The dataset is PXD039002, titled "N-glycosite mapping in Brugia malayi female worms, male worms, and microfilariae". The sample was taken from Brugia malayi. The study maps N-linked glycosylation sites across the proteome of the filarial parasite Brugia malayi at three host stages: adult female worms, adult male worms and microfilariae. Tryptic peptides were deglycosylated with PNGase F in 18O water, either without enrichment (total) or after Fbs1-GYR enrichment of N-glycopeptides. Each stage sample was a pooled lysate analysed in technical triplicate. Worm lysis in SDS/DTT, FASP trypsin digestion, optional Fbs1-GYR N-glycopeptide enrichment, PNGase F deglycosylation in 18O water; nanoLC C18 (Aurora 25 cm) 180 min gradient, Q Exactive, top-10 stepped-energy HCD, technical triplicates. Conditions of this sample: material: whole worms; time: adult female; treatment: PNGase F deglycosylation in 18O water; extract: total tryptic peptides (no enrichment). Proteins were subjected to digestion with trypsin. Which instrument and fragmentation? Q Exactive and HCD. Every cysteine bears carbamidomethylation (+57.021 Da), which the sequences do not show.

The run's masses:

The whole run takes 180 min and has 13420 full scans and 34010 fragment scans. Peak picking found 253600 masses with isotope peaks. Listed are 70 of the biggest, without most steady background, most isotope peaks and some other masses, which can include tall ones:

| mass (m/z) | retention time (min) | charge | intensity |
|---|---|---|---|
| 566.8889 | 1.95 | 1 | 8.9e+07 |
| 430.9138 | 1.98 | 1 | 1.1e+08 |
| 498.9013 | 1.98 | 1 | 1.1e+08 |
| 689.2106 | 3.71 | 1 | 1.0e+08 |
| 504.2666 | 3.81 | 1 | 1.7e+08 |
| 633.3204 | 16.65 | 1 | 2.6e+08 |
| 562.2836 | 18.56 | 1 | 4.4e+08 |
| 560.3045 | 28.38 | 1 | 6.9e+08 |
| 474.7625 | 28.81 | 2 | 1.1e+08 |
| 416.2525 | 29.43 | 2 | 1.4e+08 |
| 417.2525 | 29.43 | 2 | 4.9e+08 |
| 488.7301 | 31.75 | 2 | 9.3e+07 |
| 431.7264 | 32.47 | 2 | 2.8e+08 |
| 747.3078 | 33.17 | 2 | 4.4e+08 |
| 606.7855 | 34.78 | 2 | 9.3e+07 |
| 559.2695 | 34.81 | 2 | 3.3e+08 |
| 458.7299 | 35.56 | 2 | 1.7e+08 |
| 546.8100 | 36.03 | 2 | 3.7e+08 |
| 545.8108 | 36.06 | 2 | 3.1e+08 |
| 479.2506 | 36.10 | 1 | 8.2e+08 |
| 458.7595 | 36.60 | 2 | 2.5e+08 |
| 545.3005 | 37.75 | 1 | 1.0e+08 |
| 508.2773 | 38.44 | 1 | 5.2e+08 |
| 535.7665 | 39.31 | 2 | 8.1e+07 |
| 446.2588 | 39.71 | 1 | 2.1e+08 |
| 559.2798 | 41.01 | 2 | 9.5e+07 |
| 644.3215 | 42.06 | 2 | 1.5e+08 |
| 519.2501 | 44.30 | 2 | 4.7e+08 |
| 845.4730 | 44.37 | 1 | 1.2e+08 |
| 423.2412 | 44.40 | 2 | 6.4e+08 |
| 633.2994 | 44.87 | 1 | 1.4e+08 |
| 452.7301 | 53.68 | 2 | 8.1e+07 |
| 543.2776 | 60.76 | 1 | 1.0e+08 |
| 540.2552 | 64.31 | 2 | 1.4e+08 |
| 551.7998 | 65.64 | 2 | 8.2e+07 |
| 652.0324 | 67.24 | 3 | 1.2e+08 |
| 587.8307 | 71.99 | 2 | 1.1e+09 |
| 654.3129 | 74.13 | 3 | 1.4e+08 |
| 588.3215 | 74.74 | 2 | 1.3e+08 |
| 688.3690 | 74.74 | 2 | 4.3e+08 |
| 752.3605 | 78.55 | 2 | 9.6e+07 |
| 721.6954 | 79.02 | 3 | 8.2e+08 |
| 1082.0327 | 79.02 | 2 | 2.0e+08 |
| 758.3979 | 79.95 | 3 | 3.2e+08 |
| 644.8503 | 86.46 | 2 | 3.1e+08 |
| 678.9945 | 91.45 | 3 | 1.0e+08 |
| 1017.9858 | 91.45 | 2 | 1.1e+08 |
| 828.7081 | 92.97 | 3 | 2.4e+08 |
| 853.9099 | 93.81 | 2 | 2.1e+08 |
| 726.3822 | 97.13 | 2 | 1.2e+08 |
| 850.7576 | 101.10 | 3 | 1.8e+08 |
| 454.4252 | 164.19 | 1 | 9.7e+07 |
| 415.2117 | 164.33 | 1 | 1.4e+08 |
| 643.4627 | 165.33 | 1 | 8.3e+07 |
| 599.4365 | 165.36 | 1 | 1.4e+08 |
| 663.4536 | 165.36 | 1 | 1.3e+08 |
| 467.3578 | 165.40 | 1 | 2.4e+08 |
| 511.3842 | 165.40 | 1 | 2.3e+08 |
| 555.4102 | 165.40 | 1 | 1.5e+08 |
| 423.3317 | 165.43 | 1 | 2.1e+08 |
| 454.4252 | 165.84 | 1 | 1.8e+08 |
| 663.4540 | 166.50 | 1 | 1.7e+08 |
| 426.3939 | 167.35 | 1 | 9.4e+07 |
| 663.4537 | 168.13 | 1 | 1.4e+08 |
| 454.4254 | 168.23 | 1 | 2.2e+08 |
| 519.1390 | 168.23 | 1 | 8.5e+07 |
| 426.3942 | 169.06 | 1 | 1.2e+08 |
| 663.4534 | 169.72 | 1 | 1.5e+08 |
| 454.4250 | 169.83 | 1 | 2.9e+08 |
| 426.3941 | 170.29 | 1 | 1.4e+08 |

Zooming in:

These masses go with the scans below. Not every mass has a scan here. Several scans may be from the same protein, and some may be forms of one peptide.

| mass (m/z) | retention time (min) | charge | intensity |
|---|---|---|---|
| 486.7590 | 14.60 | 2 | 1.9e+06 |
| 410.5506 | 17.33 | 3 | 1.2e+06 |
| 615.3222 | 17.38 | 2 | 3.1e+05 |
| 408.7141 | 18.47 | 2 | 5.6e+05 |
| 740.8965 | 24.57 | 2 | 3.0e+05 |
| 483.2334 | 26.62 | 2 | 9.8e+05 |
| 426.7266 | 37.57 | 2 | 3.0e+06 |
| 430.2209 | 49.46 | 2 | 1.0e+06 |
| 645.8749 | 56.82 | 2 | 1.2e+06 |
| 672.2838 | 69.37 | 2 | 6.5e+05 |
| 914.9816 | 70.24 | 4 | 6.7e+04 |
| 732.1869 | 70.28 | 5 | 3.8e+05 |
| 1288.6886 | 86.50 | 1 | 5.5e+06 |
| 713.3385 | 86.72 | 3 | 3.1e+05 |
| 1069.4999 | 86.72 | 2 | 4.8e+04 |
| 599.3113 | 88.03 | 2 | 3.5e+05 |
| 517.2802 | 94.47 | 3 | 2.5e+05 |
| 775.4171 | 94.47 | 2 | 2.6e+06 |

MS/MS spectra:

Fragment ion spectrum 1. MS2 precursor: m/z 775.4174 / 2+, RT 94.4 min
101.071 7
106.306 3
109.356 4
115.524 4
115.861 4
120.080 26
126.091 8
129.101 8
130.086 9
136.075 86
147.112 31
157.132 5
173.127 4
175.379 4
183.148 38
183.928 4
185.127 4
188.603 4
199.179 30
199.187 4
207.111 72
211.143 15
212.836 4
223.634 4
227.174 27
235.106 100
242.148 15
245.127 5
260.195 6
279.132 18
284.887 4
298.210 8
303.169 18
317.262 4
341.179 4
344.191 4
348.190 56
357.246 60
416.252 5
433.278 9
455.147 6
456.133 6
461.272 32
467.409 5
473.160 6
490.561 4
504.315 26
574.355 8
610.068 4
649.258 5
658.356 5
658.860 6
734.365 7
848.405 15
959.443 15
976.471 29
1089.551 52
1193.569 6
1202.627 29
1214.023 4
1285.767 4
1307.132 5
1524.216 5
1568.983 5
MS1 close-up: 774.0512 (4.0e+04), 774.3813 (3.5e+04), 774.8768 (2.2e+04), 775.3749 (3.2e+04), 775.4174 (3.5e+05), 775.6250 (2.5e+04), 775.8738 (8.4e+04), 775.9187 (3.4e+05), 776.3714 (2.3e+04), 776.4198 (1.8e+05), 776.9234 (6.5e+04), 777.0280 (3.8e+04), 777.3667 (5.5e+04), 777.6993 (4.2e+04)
Suggested sequence: YAILLQNDDFPIK [secure]
Labelled peaks: 147.112 -> y1 | 260.195 -> y2 | 357.246 -> y3 | 504.315 -> y4 | 734.365 -> y6 | 848.405 -> y7 | 976.471 -> y8 | 1089.551 -> y9 | 1202.627 -> y10 | 658.356 -> y11^2 | 235.106 -> b2 | 348.190 -> b3 | 461.272 -> b4 | 574.355 -> b5 | 1193.569 -> b10 | 129.101 -> y1-H2O | 130.086 -> y1-NH3 | 959.443 -> y8-NH3 | 207.111 -> a2 | 433.278 -> a4 | 157.132 -> internal AI-CO | 183.148 -> internal PI-CO | 185.127 -> internal AI | 199.179 -> internal IL-CO | 211.143 -> internal PI | 227.174 -> internal IL | 242.148 -> internal LQ | 245.127 -> internal FP | 298.210 -> internal AIL | 473.160 -> internal QNDD | 101.071 -> imm Q | 120.080 -> imm F | 136.075 -> imm Y | 658.860 -> y11^2 13C

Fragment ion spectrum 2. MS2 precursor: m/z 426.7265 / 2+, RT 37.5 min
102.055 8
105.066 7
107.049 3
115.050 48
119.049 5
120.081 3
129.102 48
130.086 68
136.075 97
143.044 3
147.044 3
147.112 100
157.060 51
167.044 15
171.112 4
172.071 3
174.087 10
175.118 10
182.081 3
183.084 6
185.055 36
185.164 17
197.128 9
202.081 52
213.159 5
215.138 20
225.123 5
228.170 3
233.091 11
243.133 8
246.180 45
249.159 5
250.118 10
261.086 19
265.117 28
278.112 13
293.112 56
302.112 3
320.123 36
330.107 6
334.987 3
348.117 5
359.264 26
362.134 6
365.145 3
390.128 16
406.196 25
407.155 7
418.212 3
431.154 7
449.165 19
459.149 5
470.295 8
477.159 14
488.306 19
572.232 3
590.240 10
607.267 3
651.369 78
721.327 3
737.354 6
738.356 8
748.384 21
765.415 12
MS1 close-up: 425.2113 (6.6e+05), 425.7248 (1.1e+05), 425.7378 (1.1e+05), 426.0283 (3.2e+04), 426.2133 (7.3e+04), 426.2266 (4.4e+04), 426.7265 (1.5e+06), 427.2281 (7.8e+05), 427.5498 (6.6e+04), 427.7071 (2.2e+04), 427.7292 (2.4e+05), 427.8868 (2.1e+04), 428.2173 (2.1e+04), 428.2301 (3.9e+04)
Suggested sequence: SNYELVK [secure]
Labelled peaks: 147.112 -> y1 | 246.180 -> y2 | 359.264 -> y3 | 488.306 -> y4 | 651.369 -> y5 | 765.415 -> y6 | 202.081 -> b2 | 365.145 -> b3 | 607.267 -> b5 | 129.102 -> y1-H2O | 130.086 -> y1-NH3 | 228.170 -> y2-H2O | 470.295 -> y4-H2O | 748.384 -> y6-NH3 | 185.055 -> b2-NH3 | 348.117 -> b3-NH3 | 477.159 -> b4-NH3 | 590.240 -> b5-NH3 | 174.087 -> a2 | 418.212 -> precursor-NH3^2 | 185.164 -> internal LV-CO | 213.159 -> internal LV | 215.138 -> internal EL-CO | 225.123 -> internal EL-H2O | 243.133 -> internal EL | 250.118 -> internal NY-CO | 265.117 -> internal YE-CO | 278.112 -> internal NY | 293.112 -> internal YE | 406.196 -> internal YEL | 407.155 -> internal NYE | 102.055 -> imm E | 136.075 -> imm Y

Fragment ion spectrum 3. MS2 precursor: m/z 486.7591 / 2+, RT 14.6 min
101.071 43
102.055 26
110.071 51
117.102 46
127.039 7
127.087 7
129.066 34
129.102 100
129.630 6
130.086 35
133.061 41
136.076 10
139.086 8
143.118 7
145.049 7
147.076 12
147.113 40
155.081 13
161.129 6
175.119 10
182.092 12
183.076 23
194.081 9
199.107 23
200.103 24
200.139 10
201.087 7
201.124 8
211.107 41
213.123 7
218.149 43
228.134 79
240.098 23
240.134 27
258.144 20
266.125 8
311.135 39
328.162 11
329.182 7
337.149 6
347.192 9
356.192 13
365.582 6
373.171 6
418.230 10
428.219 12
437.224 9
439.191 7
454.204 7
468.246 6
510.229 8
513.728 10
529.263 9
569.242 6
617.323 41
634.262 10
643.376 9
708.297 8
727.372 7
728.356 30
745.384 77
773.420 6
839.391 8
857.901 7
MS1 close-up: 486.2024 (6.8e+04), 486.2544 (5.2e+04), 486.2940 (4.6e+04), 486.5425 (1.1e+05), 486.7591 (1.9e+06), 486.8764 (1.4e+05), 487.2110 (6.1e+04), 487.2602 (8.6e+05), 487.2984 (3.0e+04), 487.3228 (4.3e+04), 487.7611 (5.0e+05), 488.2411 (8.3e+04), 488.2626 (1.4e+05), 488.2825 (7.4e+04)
Suggested sequence: VQQAQAEAK [secure]
Labelled peaks: 147.113 -> y1 | 218.149 -> y2 | 347.192 -> y3 | 418.230 -> y4 | 617.323 -> y6 | 745.384 -> y7 | 437.224 -> y8^2 | 228.134 -> b2 | 356.192 -> b3 | 129.102 -> y1-H2O | 130.086 -> y1-NH3 | 201.124 -> y2-NH3 | 329.182 -> y3-H2O | 529.263 -> y5-NH3 | 727.372 -> y7-H2O | 728.356 -> y7-NH3 | 428.219 -> y8-H2O^2 | 211.107 -> b2-NH3 | 200.139 -> a2 | 328.162 -> internal QQA | 101.071 -> imm Q | 102.055 -> imm E

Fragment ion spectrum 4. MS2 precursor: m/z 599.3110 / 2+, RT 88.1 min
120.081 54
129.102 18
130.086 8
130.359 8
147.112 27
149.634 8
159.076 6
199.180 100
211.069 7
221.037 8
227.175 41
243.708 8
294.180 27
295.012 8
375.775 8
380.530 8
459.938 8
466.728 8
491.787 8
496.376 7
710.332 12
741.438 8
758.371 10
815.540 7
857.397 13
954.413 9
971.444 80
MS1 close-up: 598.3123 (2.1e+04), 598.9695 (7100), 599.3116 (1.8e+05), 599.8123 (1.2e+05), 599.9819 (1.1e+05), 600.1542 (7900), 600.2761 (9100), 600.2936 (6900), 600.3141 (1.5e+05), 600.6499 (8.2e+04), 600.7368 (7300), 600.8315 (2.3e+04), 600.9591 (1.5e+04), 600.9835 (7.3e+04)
Suggested sequence: LLNFDSDVFK [secure]
Labelled peaks: 147.112 -> y1 | 294.180 -> y2 | 710.332 -> y6 | 857.397 -> y7 | 971.444 -> y8 | 227.175 -> b2 | 129.102 -> y1-H2O | 130.086 -> y1-NH3 | 954.413 -> y8-NH3 | 199.180 -> a2 | 120.081 -> imm F

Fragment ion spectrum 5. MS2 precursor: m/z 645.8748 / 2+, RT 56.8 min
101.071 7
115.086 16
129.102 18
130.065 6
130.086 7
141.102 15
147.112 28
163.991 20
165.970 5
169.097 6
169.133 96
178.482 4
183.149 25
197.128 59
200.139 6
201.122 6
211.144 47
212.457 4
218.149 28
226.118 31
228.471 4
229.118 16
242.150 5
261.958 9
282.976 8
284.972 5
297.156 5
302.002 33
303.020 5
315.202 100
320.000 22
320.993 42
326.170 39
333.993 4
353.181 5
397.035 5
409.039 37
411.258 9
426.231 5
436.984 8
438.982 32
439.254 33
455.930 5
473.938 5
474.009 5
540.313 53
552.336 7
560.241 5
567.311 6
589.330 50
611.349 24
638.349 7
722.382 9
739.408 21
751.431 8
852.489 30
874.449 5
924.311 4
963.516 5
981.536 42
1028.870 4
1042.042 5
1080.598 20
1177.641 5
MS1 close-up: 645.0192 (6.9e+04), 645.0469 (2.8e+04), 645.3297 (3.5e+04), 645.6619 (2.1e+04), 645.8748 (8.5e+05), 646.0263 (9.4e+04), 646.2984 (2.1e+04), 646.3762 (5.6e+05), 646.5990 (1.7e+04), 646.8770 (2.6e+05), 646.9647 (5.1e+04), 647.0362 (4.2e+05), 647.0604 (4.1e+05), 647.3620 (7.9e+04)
Suggested sequence: IPVEIQAPQPAK [secure]
Labelled peaks: 147.112 -> y1 | 218.149 -> y2 | 315.202 -> y3 | 540.313 -> y5 | 611.349 -> y6 | 739.408 -> y7 | 852.489 -> y8 | 981.536 -> y9 | 1080.598 -> y10 | 589.330 -> y11^2 | 211.144 -> b2 | 439.254 -> b4 | 552.336 -> b5 | 751.431 -> b7 | 129.102 -> y1-H2O | 130.086 -> y1-NH3 | 200.139 -> y2-H2O | 201.122 -> y2-NH3 | 426.231 -> y4-NH3 | 722.382 -> y7-NH3 | 963.516 -> y9-H2O | 183.149 -> a2 | 411.258 -> a4 | 141.102 -> internal AP-CO | 169.097 -> internal AP | 169.133 -> internal PV-CO | 197.128 -> internal PV | 226.118 -> internal PQ | 229.118 -> internal VE | 242.150 -> internal IQ | 297.156 -> internal QAP | 326.170 -> internal PVE | 567.311 -> internal PVEIQ | 638.349 -> internal PVEIQA | 101.071 -> imm Q

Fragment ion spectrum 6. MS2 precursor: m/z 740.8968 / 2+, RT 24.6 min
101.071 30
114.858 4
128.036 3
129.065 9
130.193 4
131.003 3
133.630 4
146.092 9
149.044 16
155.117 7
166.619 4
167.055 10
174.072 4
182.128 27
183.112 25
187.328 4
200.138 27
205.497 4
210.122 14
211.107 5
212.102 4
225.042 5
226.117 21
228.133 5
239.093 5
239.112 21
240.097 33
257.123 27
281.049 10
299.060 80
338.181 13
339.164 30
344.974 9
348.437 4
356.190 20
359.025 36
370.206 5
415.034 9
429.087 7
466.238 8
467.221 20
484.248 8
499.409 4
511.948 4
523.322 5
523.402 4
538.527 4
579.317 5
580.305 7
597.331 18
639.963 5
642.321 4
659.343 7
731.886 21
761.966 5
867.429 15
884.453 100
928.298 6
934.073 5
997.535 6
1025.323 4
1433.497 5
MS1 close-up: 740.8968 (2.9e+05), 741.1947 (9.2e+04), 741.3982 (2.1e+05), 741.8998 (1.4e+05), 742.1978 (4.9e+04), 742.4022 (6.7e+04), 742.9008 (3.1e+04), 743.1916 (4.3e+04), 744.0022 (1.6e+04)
Suggested sequence: QVQQIPQQQQQK [probable]
Labelled peaks: 659.343 -> y5 | 884.453 -> y7 | 997.535 -> y8 | 228.133 -> b2 | 356.190 -> b3 | 484.248 -> b4 | 597.331 -> b5 | 642.321 -> y5-NH3 | 867.429 -> y7-NH3 | 210.122 -> b2-H2O | 211.107 -> b2-NH3 | 338.181 -> b3-H2O | 339.164 -> b3-NH3 | 466.238 -> b4-H2O | 467.221 -> b4-NH3 | 579.317 -> b5-H2O | 580.305 -> b5-NH3 | 101.071 -> a1 | 200.138 -> a2 | 731.886 -> precursor-H2O^2 | 226.117 -> internal PQ | 257.123 -> internal QQ | 370.206 -> internal QQI

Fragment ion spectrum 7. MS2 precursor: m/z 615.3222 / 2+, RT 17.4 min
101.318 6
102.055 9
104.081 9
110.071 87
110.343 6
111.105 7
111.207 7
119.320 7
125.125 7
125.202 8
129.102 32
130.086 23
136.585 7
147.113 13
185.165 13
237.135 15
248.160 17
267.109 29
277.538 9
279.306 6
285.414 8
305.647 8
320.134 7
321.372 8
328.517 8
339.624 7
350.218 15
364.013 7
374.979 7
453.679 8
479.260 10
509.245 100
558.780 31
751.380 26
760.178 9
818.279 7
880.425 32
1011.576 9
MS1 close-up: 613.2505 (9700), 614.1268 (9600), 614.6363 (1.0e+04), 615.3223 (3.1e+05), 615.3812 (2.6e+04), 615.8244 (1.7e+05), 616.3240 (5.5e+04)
Suggested sequence: IVHEATTTETK [secure]
Labelled peaks: 147.113 -> y1 | 248.160 -> y2 | 751.380 -> y7 | 880.425 -> y8 | 509.245 -> y9^2 | 558.780 -> y10^2 | 350.218 -> b3 | 479.260 -> b4 | 129.102 -> y1-H2O | 130.086 -> y1-NH3 | 185.165 -> a2 | 237.135 -> internal VH | 267.109 -> internal HE | 102.055 -> imm E | 110.071 -> imm H

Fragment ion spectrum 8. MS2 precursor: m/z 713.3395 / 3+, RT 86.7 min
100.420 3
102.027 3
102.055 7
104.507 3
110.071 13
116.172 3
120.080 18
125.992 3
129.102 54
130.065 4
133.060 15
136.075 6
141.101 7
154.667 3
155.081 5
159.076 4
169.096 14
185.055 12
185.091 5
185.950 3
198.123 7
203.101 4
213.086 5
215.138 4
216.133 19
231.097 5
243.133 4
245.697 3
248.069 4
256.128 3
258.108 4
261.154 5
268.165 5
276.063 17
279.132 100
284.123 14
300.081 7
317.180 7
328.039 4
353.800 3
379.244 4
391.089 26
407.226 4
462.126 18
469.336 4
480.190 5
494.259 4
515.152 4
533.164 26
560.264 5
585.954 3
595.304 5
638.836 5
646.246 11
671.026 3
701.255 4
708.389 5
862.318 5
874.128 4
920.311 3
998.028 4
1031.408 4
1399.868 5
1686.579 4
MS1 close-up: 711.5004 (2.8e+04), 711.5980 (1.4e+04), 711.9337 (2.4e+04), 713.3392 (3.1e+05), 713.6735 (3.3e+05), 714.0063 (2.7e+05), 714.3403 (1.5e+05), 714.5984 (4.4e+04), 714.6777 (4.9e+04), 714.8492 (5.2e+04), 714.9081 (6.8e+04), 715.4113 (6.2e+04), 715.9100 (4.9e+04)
Suggested sequence: DCDAAITDPAVATELTSKPY [secure]
Labelled peaks: 279.132 -> y2 | 407.226 -> y3 | 494.259 -> y4 | 595.304 -> y5 | 708.389 -> y6 | 638.836 -> y12^2 | 276.063 -> b2 | 391.089 -> b3 | 462.126 -> b4 | 533.164 -> b5 | 646.246 -> b6 | 862.318 -> b8 | 515.152 -> b5-H2O | 248.069 -> a2 | 141.101 -> internal PA-CO | 169.096 -> internal PA | 185.091 -> internal DP-CO | 198.123 -> internal SK-H2O | 203.101 -> internal TE-CO | 213.086 -> internal DP | 215.138 -> internal IT | 216.133 -> internal SK | 231.097 -> internal TE | 243.133 -> internal EL | 258.108 -> internal DAA | 268.165 -> internal PAV | 284.123 -> internal DPA | 317.180 -> internal TSK | 102.055 -> imm E | 136.075 -> imm Y

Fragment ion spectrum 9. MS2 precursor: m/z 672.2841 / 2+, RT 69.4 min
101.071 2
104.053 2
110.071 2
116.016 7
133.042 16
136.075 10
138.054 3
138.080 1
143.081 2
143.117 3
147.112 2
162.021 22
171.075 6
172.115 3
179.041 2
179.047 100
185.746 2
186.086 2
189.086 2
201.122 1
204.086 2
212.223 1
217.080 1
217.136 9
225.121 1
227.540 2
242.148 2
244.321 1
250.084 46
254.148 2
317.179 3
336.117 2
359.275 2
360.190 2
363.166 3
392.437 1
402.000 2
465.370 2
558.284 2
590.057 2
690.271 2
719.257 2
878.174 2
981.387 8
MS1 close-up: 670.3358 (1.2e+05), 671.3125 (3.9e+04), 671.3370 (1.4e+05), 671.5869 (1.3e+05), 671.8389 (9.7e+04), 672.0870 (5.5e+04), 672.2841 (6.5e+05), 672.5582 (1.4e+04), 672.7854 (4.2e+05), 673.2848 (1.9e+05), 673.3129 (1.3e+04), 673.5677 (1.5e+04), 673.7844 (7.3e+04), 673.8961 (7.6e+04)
Suggested sequence: MLSENDYGAIAC [favoured]
Labelled peaks: 179.047 -> y1 | 250.084 -> y2 | 363.166 -> y3 | 690.271 -> b6 | 981.387 -> b9 | 217.136 -> a2 | 189.086 -> internal SE-CO | 201.122 -> internal LS | 217.080 -> internal SE | 242.148 -> internal GAI | 336.117 -> internal DYG | 104.053 -> imm M | 133.042 -> imm C(cam) | 136.075 -> imm Y

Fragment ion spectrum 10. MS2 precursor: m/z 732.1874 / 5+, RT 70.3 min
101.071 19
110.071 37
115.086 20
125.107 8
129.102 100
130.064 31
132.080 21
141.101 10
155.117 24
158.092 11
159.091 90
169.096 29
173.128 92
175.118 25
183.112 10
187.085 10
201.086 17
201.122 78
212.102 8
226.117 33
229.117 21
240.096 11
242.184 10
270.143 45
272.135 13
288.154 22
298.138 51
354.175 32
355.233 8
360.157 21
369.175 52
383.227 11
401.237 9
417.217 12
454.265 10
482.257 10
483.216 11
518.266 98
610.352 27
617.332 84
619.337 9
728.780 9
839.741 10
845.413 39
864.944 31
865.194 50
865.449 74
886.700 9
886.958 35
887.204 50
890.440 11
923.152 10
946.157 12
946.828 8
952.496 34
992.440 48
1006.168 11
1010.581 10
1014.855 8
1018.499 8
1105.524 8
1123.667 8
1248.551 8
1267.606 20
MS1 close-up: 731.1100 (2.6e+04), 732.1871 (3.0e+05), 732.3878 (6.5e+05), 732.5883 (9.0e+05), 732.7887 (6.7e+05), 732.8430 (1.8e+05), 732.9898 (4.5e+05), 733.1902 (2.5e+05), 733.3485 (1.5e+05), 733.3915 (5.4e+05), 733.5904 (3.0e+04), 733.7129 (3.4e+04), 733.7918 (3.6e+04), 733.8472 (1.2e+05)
Suggested sequence: LSSIIKPAEALPQQEVKPIHTQDDQSWVTQNR [probable]
Labelled peaks: 175.118 -> y1 | 417.217 -> y3 | 518.266 -> y4 | 617.332 -> y5 | 890.440 -> y7 | 1018.499 -> y8 | 1248.551 -> y10 | 1267.606 -> y21^2 | 845.413 -> y21^3 | 201.122 -> b2 | 288.154 -> b3 | 401.237 -> b4 | 1010.581 -> b10 | 1123.667 -> b11 | 923.152 -> b25^3 | 158.092 -> y1-NH3 | 272.135 -> y2-NH3 | 183.112 -> b2-H2O | 270.143 -> b3-H2O | 383.227 -> b4-H2O | 173.128 -> a2 | 728.780 -> precursor-NH3^5 | 141.101 -> internal PA-CO | 169.096 -> internal PA | 201.086 -> internal AE | 226.117 -> internal PQ | 229.117 -> internal EV | 242.184 -> internal IK | 298.138 -> internal PAE | 354.175 -> internal PQQ | 369.175 -> internal PAEA | 454.265 -> internal EVKP | 482.257 -> internal PAEAL | 483.216 -> internal PQQE | 101.071 -> imm Q | 110.071 -> imm H | 159.091 -> imm W

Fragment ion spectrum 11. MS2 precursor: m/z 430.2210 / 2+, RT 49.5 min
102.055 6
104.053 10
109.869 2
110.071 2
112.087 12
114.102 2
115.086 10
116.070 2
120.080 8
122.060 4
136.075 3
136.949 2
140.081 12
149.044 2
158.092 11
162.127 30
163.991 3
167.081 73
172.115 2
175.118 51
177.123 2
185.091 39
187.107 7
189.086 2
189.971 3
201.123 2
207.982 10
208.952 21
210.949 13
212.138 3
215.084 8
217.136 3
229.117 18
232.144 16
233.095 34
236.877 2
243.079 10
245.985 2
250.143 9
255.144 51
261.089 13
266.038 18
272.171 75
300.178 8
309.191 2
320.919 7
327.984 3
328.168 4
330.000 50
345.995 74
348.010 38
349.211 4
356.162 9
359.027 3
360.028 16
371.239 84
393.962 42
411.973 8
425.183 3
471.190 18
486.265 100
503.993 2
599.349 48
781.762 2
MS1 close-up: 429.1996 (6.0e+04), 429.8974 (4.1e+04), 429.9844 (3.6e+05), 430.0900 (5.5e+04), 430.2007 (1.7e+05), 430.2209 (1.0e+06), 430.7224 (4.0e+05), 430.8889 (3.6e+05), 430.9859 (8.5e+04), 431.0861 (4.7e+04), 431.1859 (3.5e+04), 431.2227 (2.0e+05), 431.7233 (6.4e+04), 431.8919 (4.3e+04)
Suggested sequence: EMIDVPR [secure]
Labelled peaks: 175.118 -> y1 | 272.171 -> y2 | 371.239 -> y3 | 486.265 -> y4 | 599.349 -> y5 | 300.178 -> y5^2 | 261.089 -> b2 | 158.092 -> y1-NH3 | 255.144 -> y2-NH3 | 243.079 -> b2-H2O | 356.162 -> b3-H2O | 471.190 -> b4-H2O | 102.055 -> a1 | 233.095 -> a2 | 201.123 -> internal ID-CO | 229.117 -> internal ID | 104.053 -> imm M | 112.087 -> imm R-NH3

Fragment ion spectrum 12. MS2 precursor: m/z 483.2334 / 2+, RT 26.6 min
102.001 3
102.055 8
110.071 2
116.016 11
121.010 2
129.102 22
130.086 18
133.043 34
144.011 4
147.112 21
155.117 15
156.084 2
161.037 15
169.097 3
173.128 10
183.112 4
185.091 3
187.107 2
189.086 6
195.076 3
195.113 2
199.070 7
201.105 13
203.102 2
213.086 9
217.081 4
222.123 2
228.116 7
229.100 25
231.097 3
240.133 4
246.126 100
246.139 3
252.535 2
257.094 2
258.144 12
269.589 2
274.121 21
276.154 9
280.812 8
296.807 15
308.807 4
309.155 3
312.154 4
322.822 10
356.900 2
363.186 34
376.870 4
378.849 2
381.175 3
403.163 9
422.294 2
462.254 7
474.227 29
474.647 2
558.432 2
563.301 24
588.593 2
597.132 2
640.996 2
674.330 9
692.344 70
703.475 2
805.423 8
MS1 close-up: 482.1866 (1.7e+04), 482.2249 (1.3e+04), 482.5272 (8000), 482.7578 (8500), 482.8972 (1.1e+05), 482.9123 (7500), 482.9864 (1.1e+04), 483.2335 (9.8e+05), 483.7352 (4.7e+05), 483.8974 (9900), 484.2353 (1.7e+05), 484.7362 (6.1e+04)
Suggested sequence: CLETVSEK [secure]
Labelled peaks: 147.112 -> y1 | 276.154 -> y2 | 363.186 -> y3 | 462.254 -> y4 | 563.301 -> y5 | 692.344 -> y6 | 805.423 -> y7 | 274.121 -> b2 | 403.163 -> b3 | 129.102 -> y1-H2O | 130.086 -> y1-NH3 | 258.144 -> y2-H2O | 674.330 -> y6-H2O | 133.043 -> a1 | 246.126 -> a2 | 474.227 -> precursor-H2O^2 | 169.097 -> internal VS-H2O | 187.107 -> internal VS | 189.086 -> internal SE-CO | 199.070 -> internal SE-H2O | 203.102 -> internal ET-CO | 213.086 -> internal ET-H2O | 217.081 -> internal SE | 231.097 -> internal ET | 102.055 -> imm E

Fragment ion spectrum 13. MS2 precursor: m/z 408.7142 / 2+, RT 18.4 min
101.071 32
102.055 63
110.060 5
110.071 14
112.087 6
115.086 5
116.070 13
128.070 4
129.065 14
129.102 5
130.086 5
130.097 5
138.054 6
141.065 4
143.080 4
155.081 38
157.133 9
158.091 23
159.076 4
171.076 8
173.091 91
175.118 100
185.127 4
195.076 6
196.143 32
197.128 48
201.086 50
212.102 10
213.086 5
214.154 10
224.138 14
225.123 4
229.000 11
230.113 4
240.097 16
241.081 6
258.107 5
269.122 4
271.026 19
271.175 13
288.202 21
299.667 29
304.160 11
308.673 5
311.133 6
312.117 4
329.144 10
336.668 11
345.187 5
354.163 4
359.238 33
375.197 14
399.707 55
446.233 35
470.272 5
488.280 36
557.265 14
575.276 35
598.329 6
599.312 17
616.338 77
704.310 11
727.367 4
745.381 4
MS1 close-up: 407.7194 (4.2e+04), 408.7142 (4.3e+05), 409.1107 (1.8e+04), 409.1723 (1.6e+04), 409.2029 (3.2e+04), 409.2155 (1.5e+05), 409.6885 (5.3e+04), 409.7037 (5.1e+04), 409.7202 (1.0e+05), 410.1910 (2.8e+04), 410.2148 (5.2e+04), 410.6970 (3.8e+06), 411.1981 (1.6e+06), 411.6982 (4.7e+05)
Suggested sequence: AEQEALR [secure]
Labelled peaks: 175.118 -> y1 | 288.202 -> y2 | 359.238 -> y3 | 488.280 -> y4 | 616.338 -> y5 | 308.673 -> y5^2 | 745.381 -> y6 | 201.086 -> b2 | 329.144 -> b3 | 158.091 -> y1-NH3 | 271.175 -> y2-NH3 | 470.272 -> y4-H2O | 598.329 -> y5-H2O | 599.312 -> y5-NH3 | 299.667 -> y5-H2O^2 | 727.367 -> y6-H2O | 311.133 -> b3-H2O | 312.117 -> b3-NH3 | 173.091 -> a2 | 399.707 -> precursor-H2O^2 | 157.133 -> internal AL-CO | 185.127 -> internal AL | 230.113 -> internal EQ-CO | 240.097 -> internal EQ-H2O | 258.107 -> internal EQ | 101.071 -> imm Q | 102.055 -> imm E | 112.087 -> imm R-NH3

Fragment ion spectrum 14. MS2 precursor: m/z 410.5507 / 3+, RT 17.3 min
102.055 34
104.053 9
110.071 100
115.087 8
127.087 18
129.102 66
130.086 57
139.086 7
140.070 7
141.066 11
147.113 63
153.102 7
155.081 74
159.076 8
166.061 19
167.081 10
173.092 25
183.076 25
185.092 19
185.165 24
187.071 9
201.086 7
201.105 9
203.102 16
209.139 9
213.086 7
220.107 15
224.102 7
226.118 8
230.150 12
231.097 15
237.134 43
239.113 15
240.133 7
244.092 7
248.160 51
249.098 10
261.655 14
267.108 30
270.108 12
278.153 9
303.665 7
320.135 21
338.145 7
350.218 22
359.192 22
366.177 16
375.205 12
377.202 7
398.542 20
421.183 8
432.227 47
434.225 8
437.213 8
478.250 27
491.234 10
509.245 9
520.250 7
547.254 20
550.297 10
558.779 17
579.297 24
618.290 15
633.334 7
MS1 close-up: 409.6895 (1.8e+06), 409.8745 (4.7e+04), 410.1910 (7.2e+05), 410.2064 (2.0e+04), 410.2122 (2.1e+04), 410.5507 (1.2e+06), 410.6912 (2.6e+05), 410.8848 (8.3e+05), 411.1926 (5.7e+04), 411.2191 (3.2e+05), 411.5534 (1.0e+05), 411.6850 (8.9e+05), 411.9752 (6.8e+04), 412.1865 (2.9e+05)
Same neutral mass as scan 7, in a different charge state and at about the same time. The peaks in common include scan 7's b3, y1, y2, y9^2 and y10^2.
Suggested sequence: IVHEATTTETK [secure]
Labelled peaks: 147.113 -> y1 | 248.160 -> y2 | 377.202 -> y3 | 478.250 -> y4 | 579.297 -> y5 | 509.245 -> y9^2 | 558.779 -> y10^2 | 350.218 -> b3 | 240.133 -> b4^2 | 550.297 -> b5 | 129.102 -> y1-H2O | 130.086 -> y1-NH3 | 230.150 -> y2-H2O | 359.192 -> y3-H2O | 633.334 -> b6-H2O | 185.165 -> a2 | 320.135 -> internal HEA-H2O | 338.145 -> internal HEA | 366.177 -> internal VHE | 437.213 -> internal VHEA | 102.055 -> imm E | 110.071 -> imm H

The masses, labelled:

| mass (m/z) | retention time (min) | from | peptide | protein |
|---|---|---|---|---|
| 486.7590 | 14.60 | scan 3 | VQQAQAEAK | Bm6544 (A0A0I9N4S2) |
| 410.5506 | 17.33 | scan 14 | IVHEATTTETK | Bm6544 (A0A0I9N4S2) |
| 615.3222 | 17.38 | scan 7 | IVHEATTTETK | Bm6544 (A0A0I9N4S2) |
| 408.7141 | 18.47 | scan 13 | AEQEALR | Bm6544 (A0A0I9N4S2) |
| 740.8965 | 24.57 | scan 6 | QVQQIPQQQQQK | Bm6544 (A0A0I9N4S2) |
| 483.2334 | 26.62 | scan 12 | CLETVSEK | Bm3610 (A0A0I9R2R8) |
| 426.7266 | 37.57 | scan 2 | SNYELVK | Bm3610 (A0A0I9R2R8) |
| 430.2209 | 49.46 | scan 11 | EMIDVPR | Bm6544 (A0A0I9N4S2) |
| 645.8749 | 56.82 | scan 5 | IPVEIQAPQPAK | Bm6544 (A0A0I9N4S2) |
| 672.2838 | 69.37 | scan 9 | MLSENDYGAIAC (uncertain) | Bm3610 (A0A0I9R2R8), if the peptide is right |
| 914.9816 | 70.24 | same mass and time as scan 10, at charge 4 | LSSIIKPAEALPQQEVKPIHTQDDQSWVTQNR | Bm6544 (A0A0I9N4S2) |
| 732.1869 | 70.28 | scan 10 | LSSIIKPAEALPQQEVKPIHTQDDQSWVTQNR | Bm6544 (A0A0I9N4S2) |
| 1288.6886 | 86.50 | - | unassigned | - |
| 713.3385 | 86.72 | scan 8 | DCDAAITDPAVATELTSKPY | Bm3610 (A0A0I9R2R8) |
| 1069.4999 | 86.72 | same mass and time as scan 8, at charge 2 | DCDAAITDPAVATELTSKPY | Bm3610 (A0A0I9R2R8) |
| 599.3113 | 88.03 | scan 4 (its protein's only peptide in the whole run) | LLNFDSDVFK | Bma-ina-1 (rests on one peptide) |
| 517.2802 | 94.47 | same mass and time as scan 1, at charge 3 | YAILLQNDDFPIK | Bm3610 (A0A0I9R2R8) |
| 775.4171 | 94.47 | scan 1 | YAILLQNDDFPIK | Bm3610 (A0A0I9R2R8) |

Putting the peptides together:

- Scans 1, 2, 8 and 12: 4 peptides of Bm3610 (Bm3610, A0A0I9R2R8). These scans cover residues 102-121, 235-242 and 247-266 of its 484 residues. Scan 9 may belong here too.
- Scans 3, 5, 6, 7, 10, 11, 13 and 14: 7 peptides of Bm6544 (Bm6544, A0A0I9N4S2). These scans cover residues 68-78, 155-163, 224-230, 301-312, 393-436 and 475-481 of its 665 residues.